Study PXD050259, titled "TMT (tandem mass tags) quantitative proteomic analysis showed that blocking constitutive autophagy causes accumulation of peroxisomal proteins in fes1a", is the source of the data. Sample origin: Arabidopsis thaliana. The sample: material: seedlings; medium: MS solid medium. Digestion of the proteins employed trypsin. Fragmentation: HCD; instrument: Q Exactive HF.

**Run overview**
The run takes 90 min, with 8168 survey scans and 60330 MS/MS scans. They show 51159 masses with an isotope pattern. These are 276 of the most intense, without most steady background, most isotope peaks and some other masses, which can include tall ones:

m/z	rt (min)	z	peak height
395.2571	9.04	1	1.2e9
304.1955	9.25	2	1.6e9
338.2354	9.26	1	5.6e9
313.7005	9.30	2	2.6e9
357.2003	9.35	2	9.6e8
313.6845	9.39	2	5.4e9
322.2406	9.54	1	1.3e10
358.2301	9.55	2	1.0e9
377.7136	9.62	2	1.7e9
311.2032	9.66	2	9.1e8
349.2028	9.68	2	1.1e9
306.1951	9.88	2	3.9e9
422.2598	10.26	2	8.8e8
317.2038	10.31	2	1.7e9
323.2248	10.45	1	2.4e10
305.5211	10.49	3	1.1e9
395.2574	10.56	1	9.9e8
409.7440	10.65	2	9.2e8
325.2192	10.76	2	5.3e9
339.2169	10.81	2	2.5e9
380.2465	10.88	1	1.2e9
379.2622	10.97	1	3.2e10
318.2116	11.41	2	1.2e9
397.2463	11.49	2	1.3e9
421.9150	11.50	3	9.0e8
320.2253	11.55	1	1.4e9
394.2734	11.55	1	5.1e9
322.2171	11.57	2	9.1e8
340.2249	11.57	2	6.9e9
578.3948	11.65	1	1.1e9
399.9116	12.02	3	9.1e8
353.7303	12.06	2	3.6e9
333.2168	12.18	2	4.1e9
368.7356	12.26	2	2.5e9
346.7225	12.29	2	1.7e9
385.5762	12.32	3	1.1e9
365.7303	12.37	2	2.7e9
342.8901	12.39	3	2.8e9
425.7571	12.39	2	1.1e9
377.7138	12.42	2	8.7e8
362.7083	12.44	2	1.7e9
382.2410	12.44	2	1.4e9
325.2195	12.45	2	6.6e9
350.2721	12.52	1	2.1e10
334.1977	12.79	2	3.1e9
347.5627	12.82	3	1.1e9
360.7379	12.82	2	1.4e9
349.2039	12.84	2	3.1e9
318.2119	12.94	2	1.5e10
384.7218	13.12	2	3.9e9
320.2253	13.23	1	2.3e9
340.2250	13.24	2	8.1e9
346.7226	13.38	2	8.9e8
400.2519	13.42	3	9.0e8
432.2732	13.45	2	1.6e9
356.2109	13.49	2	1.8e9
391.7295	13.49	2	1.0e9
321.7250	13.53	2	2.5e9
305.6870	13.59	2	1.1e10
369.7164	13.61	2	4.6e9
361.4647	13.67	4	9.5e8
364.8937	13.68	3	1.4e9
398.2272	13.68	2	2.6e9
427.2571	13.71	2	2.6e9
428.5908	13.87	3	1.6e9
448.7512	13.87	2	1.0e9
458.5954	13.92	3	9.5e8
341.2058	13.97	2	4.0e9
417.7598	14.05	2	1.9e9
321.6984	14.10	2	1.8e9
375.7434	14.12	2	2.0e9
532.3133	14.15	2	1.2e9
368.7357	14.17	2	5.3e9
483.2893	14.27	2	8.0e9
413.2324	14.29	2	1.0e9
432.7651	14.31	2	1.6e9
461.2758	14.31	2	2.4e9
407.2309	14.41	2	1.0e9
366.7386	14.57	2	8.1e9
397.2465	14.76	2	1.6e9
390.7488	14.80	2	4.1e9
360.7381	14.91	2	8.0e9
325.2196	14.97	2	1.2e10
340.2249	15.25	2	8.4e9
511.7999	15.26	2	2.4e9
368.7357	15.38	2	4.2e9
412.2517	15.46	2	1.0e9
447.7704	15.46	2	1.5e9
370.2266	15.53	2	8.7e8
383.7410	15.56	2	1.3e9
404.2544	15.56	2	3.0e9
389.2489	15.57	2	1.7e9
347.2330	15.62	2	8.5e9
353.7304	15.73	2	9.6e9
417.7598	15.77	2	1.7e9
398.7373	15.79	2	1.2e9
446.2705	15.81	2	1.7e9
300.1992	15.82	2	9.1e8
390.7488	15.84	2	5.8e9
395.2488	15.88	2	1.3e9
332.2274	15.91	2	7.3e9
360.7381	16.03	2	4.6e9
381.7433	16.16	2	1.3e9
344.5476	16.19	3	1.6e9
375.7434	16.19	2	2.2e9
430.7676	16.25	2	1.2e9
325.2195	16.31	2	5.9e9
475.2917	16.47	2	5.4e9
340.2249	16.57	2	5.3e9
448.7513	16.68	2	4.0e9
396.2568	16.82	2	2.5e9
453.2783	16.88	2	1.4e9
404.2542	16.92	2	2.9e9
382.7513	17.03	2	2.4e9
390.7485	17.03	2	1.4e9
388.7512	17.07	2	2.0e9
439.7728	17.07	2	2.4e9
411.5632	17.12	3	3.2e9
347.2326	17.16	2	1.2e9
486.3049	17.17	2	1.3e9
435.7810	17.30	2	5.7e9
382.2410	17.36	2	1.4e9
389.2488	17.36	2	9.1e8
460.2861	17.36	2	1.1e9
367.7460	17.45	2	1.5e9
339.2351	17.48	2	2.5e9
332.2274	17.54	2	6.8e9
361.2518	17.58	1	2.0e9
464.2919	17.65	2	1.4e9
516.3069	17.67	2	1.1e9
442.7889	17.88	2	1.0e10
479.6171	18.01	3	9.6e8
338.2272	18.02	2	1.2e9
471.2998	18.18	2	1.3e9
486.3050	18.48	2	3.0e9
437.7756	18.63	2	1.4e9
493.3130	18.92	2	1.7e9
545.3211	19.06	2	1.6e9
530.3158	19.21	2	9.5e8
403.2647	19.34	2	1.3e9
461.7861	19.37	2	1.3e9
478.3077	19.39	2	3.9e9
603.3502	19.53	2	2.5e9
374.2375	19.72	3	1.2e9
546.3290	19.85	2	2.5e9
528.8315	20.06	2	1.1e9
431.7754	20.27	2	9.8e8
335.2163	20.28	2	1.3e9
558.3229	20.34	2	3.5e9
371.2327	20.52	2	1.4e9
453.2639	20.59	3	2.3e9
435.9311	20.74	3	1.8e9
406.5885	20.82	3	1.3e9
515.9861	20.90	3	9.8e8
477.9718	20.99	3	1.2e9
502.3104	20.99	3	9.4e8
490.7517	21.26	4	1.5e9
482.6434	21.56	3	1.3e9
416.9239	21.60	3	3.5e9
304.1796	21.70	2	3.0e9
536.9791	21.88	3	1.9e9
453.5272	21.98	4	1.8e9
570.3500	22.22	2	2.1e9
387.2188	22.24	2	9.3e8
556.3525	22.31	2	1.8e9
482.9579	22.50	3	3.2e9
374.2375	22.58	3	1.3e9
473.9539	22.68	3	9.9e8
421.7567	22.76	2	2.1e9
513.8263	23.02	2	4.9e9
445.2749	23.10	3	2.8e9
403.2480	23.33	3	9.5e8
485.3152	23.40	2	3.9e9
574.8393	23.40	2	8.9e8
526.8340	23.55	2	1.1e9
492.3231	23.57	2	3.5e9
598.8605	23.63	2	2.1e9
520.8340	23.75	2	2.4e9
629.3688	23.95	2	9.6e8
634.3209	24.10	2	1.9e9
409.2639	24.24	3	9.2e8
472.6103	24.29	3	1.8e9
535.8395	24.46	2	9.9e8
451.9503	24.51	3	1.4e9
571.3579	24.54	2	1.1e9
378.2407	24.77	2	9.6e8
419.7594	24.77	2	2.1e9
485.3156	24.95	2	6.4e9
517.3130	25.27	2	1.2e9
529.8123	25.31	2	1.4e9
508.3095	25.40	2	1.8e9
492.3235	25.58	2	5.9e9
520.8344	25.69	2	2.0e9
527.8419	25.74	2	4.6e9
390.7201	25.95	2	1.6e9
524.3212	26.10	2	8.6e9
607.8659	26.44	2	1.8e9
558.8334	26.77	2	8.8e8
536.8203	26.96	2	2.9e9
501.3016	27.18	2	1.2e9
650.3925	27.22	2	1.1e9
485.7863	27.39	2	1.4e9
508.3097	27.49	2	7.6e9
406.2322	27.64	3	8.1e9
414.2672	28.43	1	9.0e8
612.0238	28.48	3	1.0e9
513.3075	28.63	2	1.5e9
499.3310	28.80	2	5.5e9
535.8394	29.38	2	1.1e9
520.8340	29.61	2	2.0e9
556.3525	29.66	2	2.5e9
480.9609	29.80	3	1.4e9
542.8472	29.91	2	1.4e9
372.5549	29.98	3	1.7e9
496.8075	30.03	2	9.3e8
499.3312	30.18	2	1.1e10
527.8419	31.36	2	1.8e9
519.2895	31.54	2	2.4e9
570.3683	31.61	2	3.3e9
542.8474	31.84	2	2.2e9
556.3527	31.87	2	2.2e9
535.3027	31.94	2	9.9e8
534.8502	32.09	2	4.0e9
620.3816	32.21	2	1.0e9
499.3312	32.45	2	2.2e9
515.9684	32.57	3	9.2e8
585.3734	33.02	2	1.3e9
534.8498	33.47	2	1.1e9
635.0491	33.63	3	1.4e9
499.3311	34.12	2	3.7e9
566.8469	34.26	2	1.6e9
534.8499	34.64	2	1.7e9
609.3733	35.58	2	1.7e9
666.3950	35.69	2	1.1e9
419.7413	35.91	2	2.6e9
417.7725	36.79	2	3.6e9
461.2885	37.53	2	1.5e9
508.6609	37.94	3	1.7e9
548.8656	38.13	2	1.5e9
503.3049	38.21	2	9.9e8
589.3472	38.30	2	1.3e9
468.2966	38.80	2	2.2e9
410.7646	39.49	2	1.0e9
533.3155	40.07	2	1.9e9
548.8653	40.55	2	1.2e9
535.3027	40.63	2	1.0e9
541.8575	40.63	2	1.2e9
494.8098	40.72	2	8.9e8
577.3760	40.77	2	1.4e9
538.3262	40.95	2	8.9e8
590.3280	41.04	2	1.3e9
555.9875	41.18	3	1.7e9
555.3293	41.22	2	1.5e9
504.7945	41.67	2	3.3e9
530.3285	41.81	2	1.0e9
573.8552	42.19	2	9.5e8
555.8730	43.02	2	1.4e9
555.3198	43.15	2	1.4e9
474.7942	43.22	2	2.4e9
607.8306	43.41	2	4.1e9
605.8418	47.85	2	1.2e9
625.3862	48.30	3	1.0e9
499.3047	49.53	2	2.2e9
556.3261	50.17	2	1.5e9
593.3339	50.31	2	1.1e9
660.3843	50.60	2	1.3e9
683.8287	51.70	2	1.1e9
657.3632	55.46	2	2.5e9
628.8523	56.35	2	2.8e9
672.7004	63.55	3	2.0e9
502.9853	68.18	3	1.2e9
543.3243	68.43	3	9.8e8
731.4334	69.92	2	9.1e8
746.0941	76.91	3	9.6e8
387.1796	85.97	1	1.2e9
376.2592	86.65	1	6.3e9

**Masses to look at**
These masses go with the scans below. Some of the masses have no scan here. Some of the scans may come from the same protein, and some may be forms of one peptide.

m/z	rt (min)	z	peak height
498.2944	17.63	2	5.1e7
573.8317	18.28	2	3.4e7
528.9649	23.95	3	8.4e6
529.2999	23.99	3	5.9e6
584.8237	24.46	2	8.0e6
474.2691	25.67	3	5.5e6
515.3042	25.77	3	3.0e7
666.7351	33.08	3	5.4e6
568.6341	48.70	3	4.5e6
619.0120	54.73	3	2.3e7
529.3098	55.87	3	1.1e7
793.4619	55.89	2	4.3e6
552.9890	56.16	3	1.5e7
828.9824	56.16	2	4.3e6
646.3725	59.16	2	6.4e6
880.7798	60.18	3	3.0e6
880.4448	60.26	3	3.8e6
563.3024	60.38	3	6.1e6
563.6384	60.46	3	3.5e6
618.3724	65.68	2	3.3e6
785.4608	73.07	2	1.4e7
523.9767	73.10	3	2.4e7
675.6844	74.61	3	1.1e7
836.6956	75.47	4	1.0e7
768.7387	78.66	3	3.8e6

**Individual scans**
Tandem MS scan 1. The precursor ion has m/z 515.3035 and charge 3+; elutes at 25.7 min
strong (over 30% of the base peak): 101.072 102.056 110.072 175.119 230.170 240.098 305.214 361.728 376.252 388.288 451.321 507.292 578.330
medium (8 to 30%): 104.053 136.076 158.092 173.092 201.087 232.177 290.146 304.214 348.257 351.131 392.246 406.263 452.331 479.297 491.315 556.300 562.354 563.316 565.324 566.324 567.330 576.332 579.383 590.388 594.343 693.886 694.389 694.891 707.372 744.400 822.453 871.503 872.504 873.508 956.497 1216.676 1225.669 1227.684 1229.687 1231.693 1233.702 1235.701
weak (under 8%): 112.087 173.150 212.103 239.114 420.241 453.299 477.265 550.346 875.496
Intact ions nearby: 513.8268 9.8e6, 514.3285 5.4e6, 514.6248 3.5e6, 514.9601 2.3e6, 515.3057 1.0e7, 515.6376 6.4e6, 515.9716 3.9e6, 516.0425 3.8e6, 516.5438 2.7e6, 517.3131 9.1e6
Best match: (+304.21)-TTSLDDRK(+304.21) (confidence 0.95)
Source protein: Villin-4 (VLN4, O65570)
Labelled peaks:
- imm R-NH3, 112.087
- y2^2, 304.214
- whole tag, 305.214
- y3^2, 361.728
- b1, 406.263
- y1, 451.321
- b3-H2O, 576.332
- b3, 594.343
- b5, 822.453

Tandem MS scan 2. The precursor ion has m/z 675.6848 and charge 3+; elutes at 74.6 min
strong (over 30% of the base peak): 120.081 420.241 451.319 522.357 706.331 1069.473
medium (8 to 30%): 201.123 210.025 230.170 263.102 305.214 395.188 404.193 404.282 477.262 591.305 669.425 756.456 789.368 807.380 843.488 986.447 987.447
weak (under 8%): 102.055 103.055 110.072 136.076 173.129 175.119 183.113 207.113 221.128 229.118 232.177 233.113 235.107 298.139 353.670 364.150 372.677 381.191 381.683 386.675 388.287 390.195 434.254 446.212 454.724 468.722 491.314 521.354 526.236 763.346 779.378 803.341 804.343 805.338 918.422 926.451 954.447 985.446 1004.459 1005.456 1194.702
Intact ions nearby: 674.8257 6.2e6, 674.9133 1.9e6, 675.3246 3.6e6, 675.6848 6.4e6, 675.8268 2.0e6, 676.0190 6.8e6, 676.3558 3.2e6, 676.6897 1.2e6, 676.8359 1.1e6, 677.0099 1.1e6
Best match: (+304.21)-N(+0.98)GNDTFDISSFAK(+304.21) (confidence 0.99)
Source protein: Methylthioribose-1-phosphate isomerase (At2g05830, Q9ZUG4)
Labelled peaks:
- imm F, 120.081
- int(IS-CO), 173.129
- int(IS-H2O), 183.113
- int(IS), 201.123
- int(SF-CO), 207.113
- int(DI), 229.118
- int(SF), 235.107
- int(FD), 263.102
- whole tag, 305.214
- int(DTF), 364.150
- b1, 420.241
- y1, 451.319
- b2, 477.262
- y2, 522.357
- b3, 591.305
- y3, 669.425
- b4, 706.331
- y4, 756.456
- b5-H2O, 789.368
- b5, 807.380
- y5, 843.488
- a6, 926.451
- b6, 954.447
- b7, 1069.473

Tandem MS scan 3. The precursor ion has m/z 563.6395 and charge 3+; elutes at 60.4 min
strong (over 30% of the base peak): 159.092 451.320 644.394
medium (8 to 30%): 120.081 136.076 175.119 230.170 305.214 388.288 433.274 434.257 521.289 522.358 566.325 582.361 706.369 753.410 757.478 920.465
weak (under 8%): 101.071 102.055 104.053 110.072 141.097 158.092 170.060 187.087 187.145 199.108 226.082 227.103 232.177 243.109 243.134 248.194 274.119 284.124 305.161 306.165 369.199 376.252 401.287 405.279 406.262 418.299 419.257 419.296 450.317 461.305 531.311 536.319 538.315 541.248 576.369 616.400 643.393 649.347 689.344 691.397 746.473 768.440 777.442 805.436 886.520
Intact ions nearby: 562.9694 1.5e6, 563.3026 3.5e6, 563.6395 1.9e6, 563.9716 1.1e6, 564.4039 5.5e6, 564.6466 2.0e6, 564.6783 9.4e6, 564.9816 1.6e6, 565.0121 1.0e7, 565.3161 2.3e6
Best match: (+304.21)-TDQGVDWMK(+304.21) at M+1 (confidence 0.99)
Source protein: Beta-glucosidase 26, peroxisomal (BGLU26, O64883)
Labelled peaks:
- imm Q, 101.071
- imm M, 104.053
- imm W, 159.092
- whole tag, 305.214
- b1, 406.262
- y1, 451.320
- b2, 521.289
- y2, 582.361
- b3, 649.347
- b4-NH3, 689.344
- b4, 706.369
- y3, 768.440
- a5, 777.442
- b5, 805.436
- b6, 920.465

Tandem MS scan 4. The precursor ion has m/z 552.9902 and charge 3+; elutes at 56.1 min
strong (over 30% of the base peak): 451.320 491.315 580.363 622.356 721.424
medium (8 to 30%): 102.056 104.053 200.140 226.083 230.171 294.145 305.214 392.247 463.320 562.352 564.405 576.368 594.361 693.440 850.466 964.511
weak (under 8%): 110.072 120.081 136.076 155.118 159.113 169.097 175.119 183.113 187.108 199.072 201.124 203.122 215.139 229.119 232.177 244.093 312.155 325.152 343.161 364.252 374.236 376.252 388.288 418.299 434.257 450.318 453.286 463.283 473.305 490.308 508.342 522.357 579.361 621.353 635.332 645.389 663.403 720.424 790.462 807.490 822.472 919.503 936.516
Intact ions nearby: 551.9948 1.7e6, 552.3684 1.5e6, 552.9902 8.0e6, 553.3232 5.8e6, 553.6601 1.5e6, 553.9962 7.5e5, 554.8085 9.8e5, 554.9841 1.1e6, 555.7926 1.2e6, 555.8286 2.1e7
Best match: (+304.21)-SVMVENIEK(+304.21) (confidence 0.99)
Source protein: Vesicle-associated membrane protein 714 (VAMP714, Q9FMR5)
Labelled peaks:
- imm E, 102.056
- imm M, 104.053
- int(VE-CO), 201.124
- int(EN-H2O), 226.083
- int(VE), 229.119
- int(EN), 244.093
- whole tag, 305.214
- int(VEN-H2O), 325.152
- int(VEN), 343.161
- a1, 364.252
- b1, 392.247
- y1, 451.320
- a2, 463.320
- b2-H2O, 473.305
- b2, 491.315
- y2-H2O, 562.352
- y2, 580.363
- a3, 594.361
- b3, 622.356
- b4, 721.424
- y4-NH3, 790.462
- y4, 807.490
- a5, 822.472
- b5, 850.466
- y5-NH3, 919.503
- a6, 936.516
- b6, 964.511

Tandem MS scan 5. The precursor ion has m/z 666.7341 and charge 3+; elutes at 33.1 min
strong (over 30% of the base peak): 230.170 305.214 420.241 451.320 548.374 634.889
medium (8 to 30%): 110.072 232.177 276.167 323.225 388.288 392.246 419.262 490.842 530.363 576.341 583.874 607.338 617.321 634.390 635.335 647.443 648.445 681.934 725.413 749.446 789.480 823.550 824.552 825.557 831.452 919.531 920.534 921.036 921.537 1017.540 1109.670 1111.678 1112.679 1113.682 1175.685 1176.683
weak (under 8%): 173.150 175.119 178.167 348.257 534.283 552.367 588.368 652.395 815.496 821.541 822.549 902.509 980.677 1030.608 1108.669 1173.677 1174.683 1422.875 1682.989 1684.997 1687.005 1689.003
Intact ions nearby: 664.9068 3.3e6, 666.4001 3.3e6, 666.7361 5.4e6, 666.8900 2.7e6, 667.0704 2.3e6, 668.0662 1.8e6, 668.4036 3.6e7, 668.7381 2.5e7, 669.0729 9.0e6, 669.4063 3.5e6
Best match: (+304.21)-N(+0.98)GGTPVADK(+304.21)PK(+304.21) at M+1 (confidence 0.90)
Source protein: Villin-4 (VLN4, O65570)
Labelled peaks:
- whole tag, 305.214
- a1, 392.246
- b1, 420.241
- y1, 451.320
- y3^2, 490.842
- y2-H2O, 530.363
- b3, 534.283
- y2, 548.374
- y5^2, 583.874
- a4, 607.338
- b4-H2O, 617.321
- b4, 635.335
- y7^2, 681.934
- b9^2, 725.413
- y10^2, 789.480
- int(PVADK(+304.21)), 815.496
- b6, 831.452
- y3, 980.677

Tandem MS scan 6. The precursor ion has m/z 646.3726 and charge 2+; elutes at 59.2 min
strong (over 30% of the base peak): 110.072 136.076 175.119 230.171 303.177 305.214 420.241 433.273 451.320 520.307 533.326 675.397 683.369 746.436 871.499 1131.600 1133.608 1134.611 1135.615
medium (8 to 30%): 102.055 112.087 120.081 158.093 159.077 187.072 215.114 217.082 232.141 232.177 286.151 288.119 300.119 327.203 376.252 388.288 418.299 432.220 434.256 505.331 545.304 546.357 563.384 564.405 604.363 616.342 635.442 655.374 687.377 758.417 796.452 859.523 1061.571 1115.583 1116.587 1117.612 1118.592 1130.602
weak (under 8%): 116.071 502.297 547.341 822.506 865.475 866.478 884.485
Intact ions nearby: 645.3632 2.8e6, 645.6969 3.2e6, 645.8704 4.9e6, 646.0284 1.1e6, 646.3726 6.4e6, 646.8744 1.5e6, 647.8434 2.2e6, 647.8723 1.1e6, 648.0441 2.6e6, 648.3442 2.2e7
Best match: (+304.21)-DLAAAIEAGR at M+1 (confidence 0.99)
Source protein: Protein RETICULATA-RELATED 4, chloroplastic (RER4, Q94CJ5)
Labelled peaks:
- imm E, 102.055
- imm R-NH3, 112.087
- y1-NH3, 158.093
- y1, 175.119
- y2-NH3, 215.114
- y2, 232.141
- y3-NH3, 286.151
- y3, 303.177
- whole tag, 305.214
- int(LAAA), 327.203
- b1, 420.241
- y4, 432.220
- a2, 505.331
- b2, 533.326
- y5, 545.304
- b3, 604.363
- y6, 616.342
- b4, 675.397
- y7, 687.377
- b5, 746.436
- y8, 758.417
- b6, 859.523
- y9, 871.499

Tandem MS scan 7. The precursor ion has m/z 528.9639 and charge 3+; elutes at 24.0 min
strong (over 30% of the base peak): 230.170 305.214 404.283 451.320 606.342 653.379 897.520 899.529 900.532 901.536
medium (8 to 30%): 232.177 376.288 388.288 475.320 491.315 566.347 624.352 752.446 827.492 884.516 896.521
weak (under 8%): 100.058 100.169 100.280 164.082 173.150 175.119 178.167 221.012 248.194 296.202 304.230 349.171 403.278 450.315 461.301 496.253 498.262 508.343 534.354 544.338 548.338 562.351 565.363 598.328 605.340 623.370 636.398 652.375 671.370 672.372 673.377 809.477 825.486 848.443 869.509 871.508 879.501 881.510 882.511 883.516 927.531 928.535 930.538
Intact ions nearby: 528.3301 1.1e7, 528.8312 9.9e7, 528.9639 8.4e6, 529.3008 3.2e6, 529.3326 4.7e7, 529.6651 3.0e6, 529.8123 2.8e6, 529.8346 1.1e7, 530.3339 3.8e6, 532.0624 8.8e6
Best match: (+304.21)-VASNGDTANK(+304.21) (confidence 0.99)
Source protein: Methylthioribose-1-phosphate isomerase (At2g05830, Q9ZUG4)
Labelled peaks:
- whole tag, 305.214
- a1, 376.288
- b1, 404.283
- y1, 451.320
- b2, 475.320
- a3, 534.354
- b3-H2O, 544.338
- y2-NH3, 548.338
- b3, 562.351
- y2, 565.363
- y3, 636.398
- b6, 848.443

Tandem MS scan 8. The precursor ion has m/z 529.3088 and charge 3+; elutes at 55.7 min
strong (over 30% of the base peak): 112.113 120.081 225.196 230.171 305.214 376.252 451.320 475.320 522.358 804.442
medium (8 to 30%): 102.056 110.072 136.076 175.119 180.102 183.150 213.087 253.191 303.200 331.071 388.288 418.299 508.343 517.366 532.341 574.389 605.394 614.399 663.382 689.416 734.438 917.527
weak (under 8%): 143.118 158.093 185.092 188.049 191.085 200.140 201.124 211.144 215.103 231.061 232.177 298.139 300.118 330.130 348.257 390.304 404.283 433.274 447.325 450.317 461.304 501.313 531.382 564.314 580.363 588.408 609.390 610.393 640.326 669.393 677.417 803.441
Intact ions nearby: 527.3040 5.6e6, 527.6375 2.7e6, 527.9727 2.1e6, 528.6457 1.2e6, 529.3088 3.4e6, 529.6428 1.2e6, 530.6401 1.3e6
Best match: (+304.21)-AVVDDLM(+15.99)AK(+304.21) (confidence 0.99)
Source protein: Pectin acetylesterase 7 (PAE7, Q940J8)
Labelled peaks:
- int(VD), 215.103
- int(DD), 231.061
- whole tag, 305.214
- int(VDD), 330.130
- a1, 348.257
- b1, 376.252
- a2, 447.325
- y1, 451.320
- b2, 475.320
- y2, 522.358
- b3, 574.389
- y3-CH4SO, 605.394
- y3, 669.393
- b4, 689.416
- b5, 804.442
- b6, 917.527

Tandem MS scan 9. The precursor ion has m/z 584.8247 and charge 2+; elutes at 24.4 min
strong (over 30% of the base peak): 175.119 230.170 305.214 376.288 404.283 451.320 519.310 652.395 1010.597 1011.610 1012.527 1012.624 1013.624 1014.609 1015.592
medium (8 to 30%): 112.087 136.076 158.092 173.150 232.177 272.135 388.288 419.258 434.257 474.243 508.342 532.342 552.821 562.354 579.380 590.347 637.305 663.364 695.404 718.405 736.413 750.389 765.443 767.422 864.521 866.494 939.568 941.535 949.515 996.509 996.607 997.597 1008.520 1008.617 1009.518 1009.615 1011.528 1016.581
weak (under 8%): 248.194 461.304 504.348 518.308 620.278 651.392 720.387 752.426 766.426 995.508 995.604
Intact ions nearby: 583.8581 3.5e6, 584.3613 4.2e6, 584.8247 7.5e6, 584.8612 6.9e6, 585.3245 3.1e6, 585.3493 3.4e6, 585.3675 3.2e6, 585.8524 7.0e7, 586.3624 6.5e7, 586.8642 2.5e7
Best match: (+304.21)-NIYGQGGR (confidence 0.90)
Source protein: Alpha-L-fucosidase 3 (FXG1, Q9FXE5)
Labelled peaks:
- imm R-NH3, 112.087
- imm Y, 136.076
- y1-NH3, 158.092
- y1, 175.119
- y3-NH3, 272.135
- whole tag, 305.214
- b1, 419.258
- y5, 474.243
- a2, 504.348
- b2, 532.342
- y6-NH3, 620.278
- y6, 637.305
- b3, 695.404
- y7, 750.389
- b4, 752.426

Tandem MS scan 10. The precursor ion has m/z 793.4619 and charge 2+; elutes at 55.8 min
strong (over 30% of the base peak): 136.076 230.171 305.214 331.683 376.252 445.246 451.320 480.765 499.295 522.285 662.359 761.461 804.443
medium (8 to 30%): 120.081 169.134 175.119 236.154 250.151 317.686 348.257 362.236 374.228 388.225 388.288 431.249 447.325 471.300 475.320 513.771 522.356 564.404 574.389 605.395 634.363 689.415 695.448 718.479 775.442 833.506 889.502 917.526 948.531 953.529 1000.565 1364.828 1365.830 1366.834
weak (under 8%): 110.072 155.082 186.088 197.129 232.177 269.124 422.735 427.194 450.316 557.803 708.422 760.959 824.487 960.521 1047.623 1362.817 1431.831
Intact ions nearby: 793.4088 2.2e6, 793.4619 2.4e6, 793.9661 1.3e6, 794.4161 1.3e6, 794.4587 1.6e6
Same neutral mass as scan 8, at another charge and at about the same time. The peaks in common include that scan's b1, b2, b3, b4, b5, b6, y1 and y2.
Best match: (+304.21)-AVVDDLM(+15.99)AK(+304.21) (confidence 0.99)
Source protein: Pectin acetylesterase 7 (PAE7, Q940J8)
Labelled peaks:
- whole tag, 305.214
- a1, 348.257
- b1, 376.252
- a2, 447.325
- y1, 451.320
- b2, 475.320
- y2, 522.356
- b3, 574.389
- y3-CH4SO, 605.395
- b4, 689.415
- y4-CH4SO, 718.479
- parent-CH4SO^2, 761.461
- b5, 804.443
- y5-CH4SO, 833.506
- b6, 917.526
- y6-CH4SO, 948.531
- b7-CH4SO, 1000.565

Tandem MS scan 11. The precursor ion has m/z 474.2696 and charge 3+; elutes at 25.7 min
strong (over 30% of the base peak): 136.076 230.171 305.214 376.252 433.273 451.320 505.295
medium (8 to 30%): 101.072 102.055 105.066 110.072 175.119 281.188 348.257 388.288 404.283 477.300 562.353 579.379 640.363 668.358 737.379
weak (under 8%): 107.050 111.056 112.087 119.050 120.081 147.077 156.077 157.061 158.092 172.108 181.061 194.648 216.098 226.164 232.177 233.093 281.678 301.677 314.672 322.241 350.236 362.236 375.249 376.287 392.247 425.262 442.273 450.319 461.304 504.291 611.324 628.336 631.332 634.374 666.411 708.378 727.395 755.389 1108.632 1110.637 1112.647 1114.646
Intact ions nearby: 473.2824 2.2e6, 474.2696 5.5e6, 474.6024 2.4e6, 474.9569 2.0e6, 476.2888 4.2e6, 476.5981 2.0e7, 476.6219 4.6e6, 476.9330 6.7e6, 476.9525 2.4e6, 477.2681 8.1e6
Best match: (+304.21)-AEYSSQK(+304.21) (confidence 0.99)
Source protein: Villin-4 (VLN4, O65570)
Labelled peaks:
- imm Q, 101.072
- imm E, 102.055
- imm Y, 136.076
- int(SQ), 216.098
- y1^2, 226.164
- y2-NH3^2, 281.678
- whole tag, 305.214
- a1, 348.257
- b1, 376.252
- y1, 451.320
- a2, 477.300
- b2, 505.295
- y2-NH3, 562.353
- y2, 579.379
- a3, 640.363
- y3, 666.411
- b3, 668.358
- a4, 727.395
- b4-H2O, 737.379
- b4, 755.389

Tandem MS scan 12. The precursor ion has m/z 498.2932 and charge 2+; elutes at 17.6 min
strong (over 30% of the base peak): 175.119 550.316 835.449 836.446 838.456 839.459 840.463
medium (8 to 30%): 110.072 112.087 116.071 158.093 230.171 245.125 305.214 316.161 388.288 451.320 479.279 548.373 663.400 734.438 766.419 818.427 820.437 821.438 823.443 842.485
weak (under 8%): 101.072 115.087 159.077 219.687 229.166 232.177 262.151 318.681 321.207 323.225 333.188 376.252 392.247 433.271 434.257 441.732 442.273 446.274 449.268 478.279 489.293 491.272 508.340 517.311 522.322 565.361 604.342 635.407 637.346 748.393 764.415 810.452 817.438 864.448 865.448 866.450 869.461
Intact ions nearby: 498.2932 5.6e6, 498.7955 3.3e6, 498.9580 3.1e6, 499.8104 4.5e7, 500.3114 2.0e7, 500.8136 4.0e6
Best match: (+304.21)-SSAIASR (confidence 0.95)
Source protein: Villin-4 (VLN4, O65570)
Labelled peaks:
- imm R-NH3, 112.087
- y1-NH3, 158.093
- y1, 175.119
- y2-NH3, 245.125
- y2, 262.151
- whole tag, 305.214
- y3-NH3, 316.161
- y3, 333.188
- b1, 392.247
- y4, 446.274
- b2, 479.279
- parent-H2O^2, 489.293
- y5, 517.311
- a3, 522.322
- b3, 550.316
- y6, 604.342
- a4, 635.407
- b4, 663.400
- b5, 734.438

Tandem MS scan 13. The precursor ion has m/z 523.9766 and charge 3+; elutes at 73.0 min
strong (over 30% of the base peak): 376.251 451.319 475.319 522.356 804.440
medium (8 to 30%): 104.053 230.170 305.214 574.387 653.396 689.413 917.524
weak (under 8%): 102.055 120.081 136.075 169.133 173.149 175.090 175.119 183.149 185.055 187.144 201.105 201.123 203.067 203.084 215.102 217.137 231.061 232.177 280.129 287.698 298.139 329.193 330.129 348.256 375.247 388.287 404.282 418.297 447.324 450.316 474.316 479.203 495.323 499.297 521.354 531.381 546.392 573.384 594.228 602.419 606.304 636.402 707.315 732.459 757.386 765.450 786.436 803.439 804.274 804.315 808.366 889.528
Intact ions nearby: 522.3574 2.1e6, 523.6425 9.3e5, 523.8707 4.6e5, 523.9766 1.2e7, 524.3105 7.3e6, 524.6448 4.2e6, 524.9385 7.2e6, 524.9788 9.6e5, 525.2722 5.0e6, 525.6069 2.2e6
Against scan 8, the neutral mass is about 16.00 Da lighter. The peaks in common include scan 8's b1, b2, b3, b4, b5, b6, y1 and y2. Shifted by that mass: scan 8's y3 to 653.396.
Best match: (+304.21)-AVVDDLMAK(+304.21) (confidence 0.99)
Source protein: Pectin acetylesterase 7 (PAE7, Q940J8)
Labelled peaks:
- imm M, 104.053
- int(MA-CO), 175.090
- int(DD-CO), 203.067
- int(MA), 203.084
- int(VD), 215.102
- int(DD), 231.061
- whole tag, 305.214
- int(VDD), 330.129
- a1, 348.256
- b1, 376.251
- a2, 447.324
- y1, 451.319
- b2, 475.319
- y2, 522.356
- a3, 546.392
- b3, 574.387
- y3, 653.396
- b4, 689.413
- b5-H2O, 786.436
- b5, 804.440
- a6, 889.528
- b6, 917.524
Likely co-fragmented peptide: (+304.21)-AFLETLDGSC(+57.02)R (3+), giving y1 175.119, y4 479.203, y5 594.228, b3 636.402, y6 707.315, b4 765.450

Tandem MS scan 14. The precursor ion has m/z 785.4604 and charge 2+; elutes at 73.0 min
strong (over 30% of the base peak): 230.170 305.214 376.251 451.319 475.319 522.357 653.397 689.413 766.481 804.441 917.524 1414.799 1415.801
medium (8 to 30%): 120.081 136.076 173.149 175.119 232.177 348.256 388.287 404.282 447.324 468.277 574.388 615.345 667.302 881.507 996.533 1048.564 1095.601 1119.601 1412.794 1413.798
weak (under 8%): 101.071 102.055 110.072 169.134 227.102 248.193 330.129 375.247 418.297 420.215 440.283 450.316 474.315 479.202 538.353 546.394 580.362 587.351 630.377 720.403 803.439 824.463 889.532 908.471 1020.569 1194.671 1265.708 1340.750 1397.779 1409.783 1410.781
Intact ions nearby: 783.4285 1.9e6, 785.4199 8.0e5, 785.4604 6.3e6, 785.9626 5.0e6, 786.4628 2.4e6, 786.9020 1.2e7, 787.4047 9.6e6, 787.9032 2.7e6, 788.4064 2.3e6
Same neutral mass as scan 13, in a different charge state and at about the same time. Shared peaks include that scan's b2, b3, b4, b5, b6, y1, y2 and y3.
Best match: (+304.21)-AVVDDLMAK(+304.21) (confidence 0.99)
Source protein: Pectin acetylesterase 7 (PAE7, Q940J8)
Labelled peaks:
- whole tag, 305.214
- int(VDD), 330.129
- a1, 348.256
- b1, 376.251
- a2, 447.324
- y1, 451.319
- b2, 475.319
- y2, 522.357
- a3, 546.394
- b3, 574.388
- y3, 653.397
- b4, 689.413
- y4, 766.481
- b5, 804.441
- y5, 881.507
- a6, 889.532
- b6, 917.524
- y6, 996.533
- a7, 1020.569
- b7, 1048.564
- y7, 1095.601
- b8, 1119.601
- y8, 1194.671

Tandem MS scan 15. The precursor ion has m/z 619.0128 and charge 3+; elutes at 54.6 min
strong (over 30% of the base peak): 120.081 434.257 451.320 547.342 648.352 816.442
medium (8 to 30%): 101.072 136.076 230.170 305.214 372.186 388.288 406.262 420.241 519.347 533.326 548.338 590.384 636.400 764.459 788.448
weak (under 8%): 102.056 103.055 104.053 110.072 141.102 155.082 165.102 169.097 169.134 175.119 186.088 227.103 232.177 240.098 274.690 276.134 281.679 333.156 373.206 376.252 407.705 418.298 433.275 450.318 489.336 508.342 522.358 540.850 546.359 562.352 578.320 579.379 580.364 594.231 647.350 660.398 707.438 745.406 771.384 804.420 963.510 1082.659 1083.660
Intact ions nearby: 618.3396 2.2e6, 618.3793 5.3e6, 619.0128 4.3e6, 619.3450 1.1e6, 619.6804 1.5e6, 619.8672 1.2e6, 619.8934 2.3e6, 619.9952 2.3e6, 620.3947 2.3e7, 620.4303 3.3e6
Best match: (+304.21)-DLDPAFQGAGQK(+304.21) (confidence 0.99)
Source protein: Villin-4 (VLN4, O65570)
Labelled peaks:
- imm Q, 101.072
- imm F, 120.081
- int(GAG), 186.088
- y2-NH3^2, 281.679
- whole tag, 305.214
- int(FQG), 333.156
- b1, 420.241
- y1, 451.320
- b2, 533.326
- y2-NH3, 562.352
- y2, 579.379
- y3, 636.400
- b3, 648.352
- y4, 707.438
- b4, 745.406
- y5, 764.459
- a5, 788.448
- b5, 816.442
- b6, 963.510

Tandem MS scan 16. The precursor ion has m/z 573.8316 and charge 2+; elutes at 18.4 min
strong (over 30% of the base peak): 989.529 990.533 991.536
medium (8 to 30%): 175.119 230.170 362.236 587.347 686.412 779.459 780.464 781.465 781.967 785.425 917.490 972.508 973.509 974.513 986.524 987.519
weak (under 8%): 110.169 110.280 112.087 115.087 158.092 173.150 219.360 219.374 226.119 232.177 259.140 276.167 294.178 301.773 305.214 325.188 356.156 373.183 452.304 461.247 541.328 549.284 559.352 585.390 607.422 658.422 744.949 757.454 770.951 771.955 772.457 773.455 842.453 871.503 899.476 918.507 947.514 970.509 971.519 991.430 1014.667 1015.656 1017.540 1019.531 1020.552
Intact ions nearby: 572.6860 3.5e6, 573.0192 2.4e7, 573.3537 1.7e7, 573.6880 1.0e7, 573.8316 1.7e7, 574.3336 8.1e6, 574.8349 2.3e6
Best match: (+304.21)-GPQVANTR (confidence 0.99)
Source protein: Pectin acetylesterase 7 (PAE7, Q940J8)
Labelled peaks:
- imm R-NH3, 112.087
- y1-NH3, 158.092
- y1, 175.119
- y2-NH3, 259.140
- y2, 276.167
- whole tag, 305.214
- b1, 362.236
- y3-NH3, 373.183
- y4, 461.247
- a3, 559.352
- b3, 587.347
- a4, 658.422
- b4, 686.412
- b5, 757.454
- y7, 785.425
- b6, 871.503

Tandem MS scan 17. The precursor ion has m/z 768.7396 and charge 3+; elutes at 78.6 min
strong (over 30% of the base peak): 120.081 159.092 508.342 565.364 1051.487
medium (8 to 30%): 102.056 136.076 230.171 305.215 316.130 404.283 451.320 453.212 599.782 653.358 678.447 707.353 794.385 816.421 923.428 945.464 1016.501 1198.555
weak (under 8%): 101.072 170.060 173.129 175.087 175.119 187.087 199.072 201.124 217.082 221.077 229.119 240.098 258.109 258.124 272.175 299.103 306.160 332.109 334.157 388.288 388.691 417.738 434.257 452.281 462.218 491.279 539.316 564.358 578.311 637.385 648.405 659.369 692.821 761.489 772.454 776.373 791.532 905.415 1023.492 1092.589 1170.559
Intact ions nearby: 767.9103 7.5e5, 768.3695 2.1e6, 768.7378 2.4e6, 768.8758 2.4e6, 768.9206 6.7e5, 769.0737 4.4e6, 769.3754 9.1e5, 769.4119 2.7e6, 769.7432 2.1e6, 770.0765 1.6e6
Best match: (+304.21)-EGSESEQFWELLGGK(+304.21) (confidence 0.99)
Source protein: Villin-4 (VLN4, O65570) (or a close relative)
Labelled peaks:
- imm Q, 101.072
- imm E, 102.056
- imm F, 120.081
- imm W, 159.092
- int(SE-H2O), 199.072
- int(SE), 217.082
- int(EQ-H2O), 240.098
- int(EQ), 258.109
- whole tag, 305.215
- int(FW-CO), 306.160
- int(WE), 316.130
- int(FW), 334.157
- b1, 434.257
- y1, 451.320
- y6-NH3^2, 452.281
- b2, 491.279
- y2, 508.342
- y3, 565.364
- b3, 578.311
- y4, 678.447
- b4, 707.353
- b5-H2O, 776.373
- y5, 791.532
- b5, 794.385
- b6-H2O, 905.415
- b6, 923.428
- a7, 1023.492
- b7, 1051.487
- a8, 1170.559
- b8, 1198.555

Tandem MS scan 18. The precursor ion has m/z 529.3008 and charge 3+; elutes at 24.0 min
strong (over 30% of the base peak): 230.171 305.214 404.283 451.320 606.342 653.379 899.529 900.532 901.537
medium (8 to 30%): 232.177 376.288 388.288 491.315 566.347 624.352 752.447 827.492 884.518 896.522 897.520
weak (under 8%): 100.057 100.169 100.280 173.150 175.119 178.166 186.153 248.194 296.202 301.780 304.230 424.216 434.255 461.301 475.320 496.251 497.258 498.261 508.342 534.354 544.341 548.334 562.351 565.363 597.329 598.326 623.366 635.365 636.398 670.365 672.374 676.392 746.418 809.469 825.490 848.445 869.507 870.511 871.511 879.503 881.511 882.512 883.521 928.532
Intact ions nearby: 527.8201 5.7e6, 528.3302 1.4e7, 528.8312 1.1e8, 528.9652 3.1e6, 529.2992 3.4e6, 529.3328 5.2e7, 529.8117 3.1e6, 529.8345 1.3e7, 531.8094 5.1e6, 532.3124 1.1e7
Best match: (+304.21)-VASNGDTANK(+304.21) at M+1 (confidence 0.99)
Source protein: Methylthioribose-1-phosphate isomerase (At2g05830, Q9ZUG4)
Labelled peaks:
- whole tag, 305.214
- a1, 376.288
- b1, 404.283
- y1, 451.320
- b2, 475.320
- a3, 534.354
- b3-H2O, 544.341
- y2-NH3, 548.334
- b3, 562.351
- y2, 565.363
- y3, 636.398
- b4, 676.392
- b6, 848.445

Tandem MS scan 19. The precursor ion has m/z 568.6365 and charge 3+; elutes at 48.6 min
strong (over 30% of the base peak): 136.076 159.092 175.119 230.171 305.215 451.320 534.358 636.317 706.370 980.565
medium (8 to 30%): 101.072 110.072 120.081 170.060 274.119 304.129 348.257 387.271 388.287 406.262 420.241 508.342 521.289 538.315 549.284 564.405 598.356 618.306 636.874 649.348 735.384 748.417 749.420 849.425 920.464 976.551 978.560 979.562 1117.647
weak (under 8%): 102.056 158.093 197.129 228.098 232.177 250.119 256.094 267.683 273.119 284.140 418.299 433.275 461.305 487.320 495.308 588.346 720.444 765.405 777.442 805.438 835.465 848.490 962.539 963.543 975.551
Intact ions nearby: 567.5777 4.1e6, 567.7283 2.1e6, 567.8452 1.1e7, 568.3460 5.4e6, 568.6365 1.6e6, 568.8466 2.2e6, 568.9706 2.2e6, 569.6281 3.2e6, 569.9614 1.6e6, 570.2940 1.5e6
Best match: (+304.21)-TDQGVDWM(+15.99)K(+304.21) (confidence 0.99)
Source protein: Beta-glucosidase 26, peroxisomal (BGLU26, O64883)
Labelled peaks:
- imm Q, 101.072
- imm W, 159.092
- whole tag, 305.215
- b1, 406.262
- y1, 451.320
- b2, 521.289
- y2-CH4SO, 534.358
- y2, 598.356
- b3, 649.348
- b4, 706.370
- a5, 777.442
- b5, 805.438
- y4-CH4SO, 835.465
- b6, 920.464

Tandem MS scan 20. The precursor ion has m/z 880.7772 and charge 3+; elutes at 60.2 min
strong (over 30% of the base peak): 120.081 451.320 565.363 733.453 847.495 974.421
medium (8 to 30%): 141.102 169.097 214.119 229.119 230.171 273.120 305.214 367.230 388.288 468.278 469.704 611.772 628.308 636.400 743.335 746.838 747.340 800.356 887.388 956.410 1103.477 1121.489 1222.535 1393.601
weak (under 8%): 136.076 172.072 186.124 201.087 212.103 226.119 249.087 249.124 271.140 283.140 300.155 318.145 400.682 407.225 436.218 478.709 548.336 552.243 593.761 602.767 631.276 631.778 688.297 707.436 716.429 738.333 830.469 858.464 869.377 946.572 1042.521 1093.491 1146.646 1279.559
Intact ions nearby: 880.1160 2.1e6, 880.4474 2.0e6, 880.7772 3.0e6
Best match: (+304.21)-YC(+57.02)DGSSFTGNVEAVNPANK(+304.21) at M+2 (confidence 0.99)
Source protein: Pectin acetylesterase 7 (PAE7, Q940J8)
Labelled peaks:
- imm F, 120.081
- imm Y, 136.076
- int(PA-CO), 141.102
- int(PA), 169.097
- int(GN), 172.072
- int(NV-CO), 186.124
- int(EA), 201.087
- int(NP), 212.103
- int(NV), 214.119
- int(VE), 229.119
- int(FT), 249.124
- int(GNV), 271.140
- int(TGN), 273.120
- int(NPA), 283.140
- int(VEA), 300.155
- whole tag, 305.214
- y4^2, 367.230
- y1, 451.320
- b1, 468.278
- y2-NH3, 548.336
- y2, 565.363
- b2, 628.308
- y3, 636.400
- y4-NH3, 716.429
- y4, 733.453
- b3, 743.335
- b4, 800.356
- y5-NH3, 830.469
- y5, 847.495
- b5-H2O, 869.377
- b5, 887.388
- y6, 946.572
- b6-H2O, 956.410
- b6, 974.421
- a7, 1093.491
- b7-H2O, 1103.477
- b7, 1121.489
- y8, 1146.646
- b8, 1222.535
- b9, 1279.559
- b10, 1393.601

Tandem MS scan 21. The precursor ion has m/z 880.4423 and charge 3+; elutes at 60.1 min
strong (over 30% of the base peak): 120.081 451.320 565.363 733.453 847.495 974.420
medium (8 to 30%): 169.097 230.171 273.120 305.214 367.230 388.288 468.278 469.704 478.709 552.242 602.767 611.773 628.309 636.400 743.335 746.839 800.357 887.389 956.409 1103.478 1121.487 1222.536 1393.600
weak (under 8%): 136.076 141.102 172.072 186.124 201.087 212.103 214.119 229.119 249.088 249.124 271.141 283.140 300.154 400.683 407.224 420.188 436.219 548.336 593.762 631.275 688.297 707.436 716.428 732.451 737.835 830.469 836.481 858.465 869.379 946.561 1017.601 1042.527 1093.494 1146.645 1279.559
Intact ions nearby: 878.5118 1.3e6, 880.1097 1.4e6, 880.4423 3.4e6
Best match: (+304.21)-YC(+57.02)DGSSFTGNVEAVNPANK(+304.21) at M+1 (confidence 0.99)
Source protein: Pectin acetylesterase 7 (PAE7, Q940J8)
Labelled peaks:
- imm F, 120.081
- imm Y, 136.076
- int(PA-CO), 141.102
- int(PA), 169.097
- int(GN), 172.072
- int(NV-CO), 186.124
- int(EA), 201.087
- int(NP), 212.103
- int(NV), 214.119
- int(VE), 229.119
- int(FT), 249.124
- int(GNV), 271.141
- int(TGN), 273.120
- int(NPA), 283.140
- int(VEA), 300.154
- whole tag, 305.214
- y4^2, 367.230
- int(FTGN), 420.188
- y1, 451.320
- b1, 468.278
- y2-NH3, 548.336
- y2, 565.363
- b2, 628.309
- y3, 636.400
- y4-NH3, 716.428
- y4, 733.453
- b3, 743.335
- b4, 800.357
- y5-NH3, 830.469
- y5, 847.495
- b5-H2O, 869.379
- b5, 887.389
- y6, 946.561
- b6-H2O, 956.409
- b6, 974.420
- y7, 1017.601
- a7, 1093.494
- b7-H2O, 1103.478
- b7, 1121.487
- y8, 1146.645
- b8, 1222.536
- b9, 1279.559
- b10, 1393.600

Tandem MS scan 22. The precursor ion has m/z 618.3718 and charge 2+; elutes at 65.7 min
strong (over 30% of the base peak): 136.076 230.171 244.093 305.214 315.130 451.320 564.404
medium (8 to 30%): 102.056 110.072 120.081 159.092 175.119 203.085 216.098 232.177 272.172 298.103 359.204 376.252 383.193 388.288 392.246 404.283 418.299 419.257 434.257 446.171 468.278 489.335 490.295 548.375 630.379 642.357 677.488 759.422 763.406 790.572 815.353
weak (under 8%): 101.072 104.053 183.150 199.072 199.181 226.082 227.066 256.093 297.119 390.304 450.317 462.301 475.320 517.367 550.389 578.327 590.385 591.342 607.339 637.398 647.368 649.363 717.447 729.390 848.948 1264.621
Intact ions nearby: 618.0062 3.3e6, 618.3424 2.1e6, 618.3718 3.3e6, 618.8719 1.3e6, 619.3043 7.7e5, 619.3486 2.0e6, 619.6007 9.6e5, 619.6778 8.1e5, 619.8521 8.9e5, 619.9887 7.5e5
Best match: NEAMLLLK(+304.21) (confidence 0.99)
Source protein: Protein RETICULATA-RELATED 4, chloroplastic (RER4, Q94CJ5)
Labelled peaks:
- imm E, 102.056
- imm M, 104.053
- a2, 216.098
- b2-H2O, 226.082
- b2-NH3, 227.066
- b2, 244.093
- b3-H2O, 297.119
- b3-NH3, 298.103
- whole tag, 305.214
- b3, 315.130
- b4, 446.171
- y1, 451.320
- y2, 564.404
- y3, 677.488
- y4, 790.572

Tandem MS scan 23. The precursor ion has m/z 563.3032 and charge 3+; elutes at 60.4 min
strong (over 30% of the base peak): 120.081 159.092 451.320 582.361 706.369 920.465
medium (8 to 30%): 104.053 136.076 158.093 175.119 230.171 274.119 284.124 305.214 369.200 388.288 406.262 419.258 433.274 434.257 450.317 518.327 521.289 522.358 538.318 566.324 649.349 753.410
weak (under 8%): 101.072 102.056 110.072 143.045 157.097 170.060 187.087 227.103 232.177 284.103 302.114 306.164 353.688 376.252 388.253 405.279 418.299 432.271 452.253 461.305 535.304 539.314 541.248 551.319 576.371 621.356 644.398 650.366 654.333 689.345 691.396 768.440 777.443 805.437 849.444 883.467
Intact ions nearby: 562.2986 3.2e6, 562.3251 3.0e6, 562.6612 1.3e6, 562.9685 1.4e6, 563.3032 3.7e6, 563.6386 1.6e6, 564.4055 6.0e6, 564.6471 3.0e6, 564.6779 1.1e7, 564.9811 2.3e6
Against scan 19, this peptide measures about 16.00 Da lighter. Recurring here: scan 19's b1, b2, b3, b4, b5, b6 and y1. Shifted by that mass: scan 19's y2 to 582.361.
Best match: (+304.21)-TDQGVDWMK(+304.21) (confidence 0.99)
Source protein: Beta-glucosidase 26, peroxisomal (BGLU26, O64883)
Labelled peaks:
- imm Q, 101.072
- imm M, 104.053
- int(GV), 157.097
- imm W, 159.092
- int(DW-CO), 274.119
- int(DW), 302.114
- whole tag, 305.214
- b1, 406.262
- y1, 451.320
- b2, 521.289
- y2, 582.361
- a3, 621.356
- b3, 649.349
- b4-NH3, 689.345
- b4, 706.369
- y3, 768.440
- a5, 777.443
- b5, 805.437
- y4, 883.467
- b6, 920.465

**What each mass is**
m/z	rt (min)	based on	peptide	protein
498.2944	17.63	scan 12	(+304.21)-SSAIASR	VLN4
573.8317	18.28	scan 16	(+304.21)-GPQVANTR	PAE7
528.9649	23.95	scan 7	(+304.21)-VASNGDTANK(+304.21)	At2g05830
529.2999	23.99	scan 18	(+304.21)-VASNGDTANK(+304.21) at M+1	At2g05830
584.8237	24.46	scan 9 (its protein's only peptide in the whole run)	(+304.21)-NIYGQGGR	FXG1 (rests on one peptide)
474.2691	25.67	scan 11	(+304.21)-AEYSSQK(+304.21)	VLN4
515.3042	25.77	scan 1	(+304.21)-TTSLDDRK(+304.21)	VLN4
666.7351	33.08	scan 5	(+304.21)-N(+0.98)GGTPVADK(+304.21)PK(+304.21) at M+1	VLN4
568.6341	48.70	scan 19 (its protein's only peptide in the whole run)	(+304.21)-TDQGVDWM(+15.99)K(+304.21)	BGLU26 (rests on one peptide)
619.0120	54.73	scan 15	(+304.21)-DLDPAFQGAGQK(+304.21)	VLN4
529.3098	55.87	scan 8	(+304.21)-AVVDDLM(+15.99)AK(+304.21)	PAE7
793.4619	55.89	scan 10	(+304.21)-AVVDDLM(+15.99)AK(+304.21)	PAE7
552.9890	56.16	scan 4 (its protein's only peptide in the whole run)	(+304.21)-SVMVENIEK(+304.21)	VAMP714 (rests on one peptide)
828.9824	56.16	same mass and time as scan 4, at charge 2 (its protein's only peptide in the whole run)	(+304.21)-SVMVENIEK(+304.21)	VAMP714 (rests on one peptide)
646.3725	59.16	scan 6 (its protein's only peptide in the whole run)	(+304.21)-DLAAAIEAGR at M+1	RER4 (rests on one peptide)
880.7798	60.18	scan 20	(+304.21)-YC(+57.02)DGSSFTGNVEAVNPANK(+304.21) at M+2	PAE7
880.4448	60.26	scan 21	(+304.21)-YC(+57.02)DGSSFTGNVEAVNPANK(+304.21) at M+1	PAE7
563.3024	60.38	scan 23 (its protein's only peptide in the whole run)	(+304.21)-TDQGVDWMK(+304.21)	BGLU26 (rests on one peptide)
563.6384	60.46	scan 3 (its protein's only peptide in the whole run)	(+304.21)-TDQGVDWMK(+304.21) at M+1	BGLU26 (rests on one peptide)
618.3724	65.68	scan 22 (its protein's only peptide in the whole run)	NEAMLLLK(+304.21)	RER4 (rests on one peptide)
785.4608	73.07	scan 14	(+304.21)-AVVDDLMAK(+304.21)	PAE7
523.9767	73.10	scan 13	(+304.21)-AVVDDLMAK(+304.21)	PAE7
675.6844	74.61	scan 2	(+304.21)-N(+0.98)GNDTFDISSFAK(+304.21)	At2g05830
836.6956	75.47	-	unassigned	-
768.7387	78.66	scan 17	(+304.21)-EGSESEQFWELLGGK(+304.21)	VLN4 (or a close relative)

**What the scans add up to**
- Scans 1, 5, 11, 12, 15 and 17: 6 peptides of Villin-4 (VLN4, O65570). These scans cover residues 7-18, 298-305, 592-613, 740-750 and 833-839 of its 974 residues. 1 of the peptides could also come from a close relative.
- Scans 2, 7 and 18: 2 peptides of Methylthioribose-1-phosphate isomerase (At2g05830, Q9ZUG4). These scans cover residues 255-264 and 354-366 of its 374 residues.
- Scans 6 and 22: 2 peptides of Protein RETICULATA-RELATED 4, chloroplastic (RER4, Q94CJ5). These scans cover residues 103-110 and 122-131 of its 386 residues.
- Scans 8, 10, 13, 14, 16, 20 and 21: 3 peptides of Pectin acetylesterase 7 (PAE7, Q940J8). These scans cover residues 120-138, 149-157 and 348-355 of its 391 residues.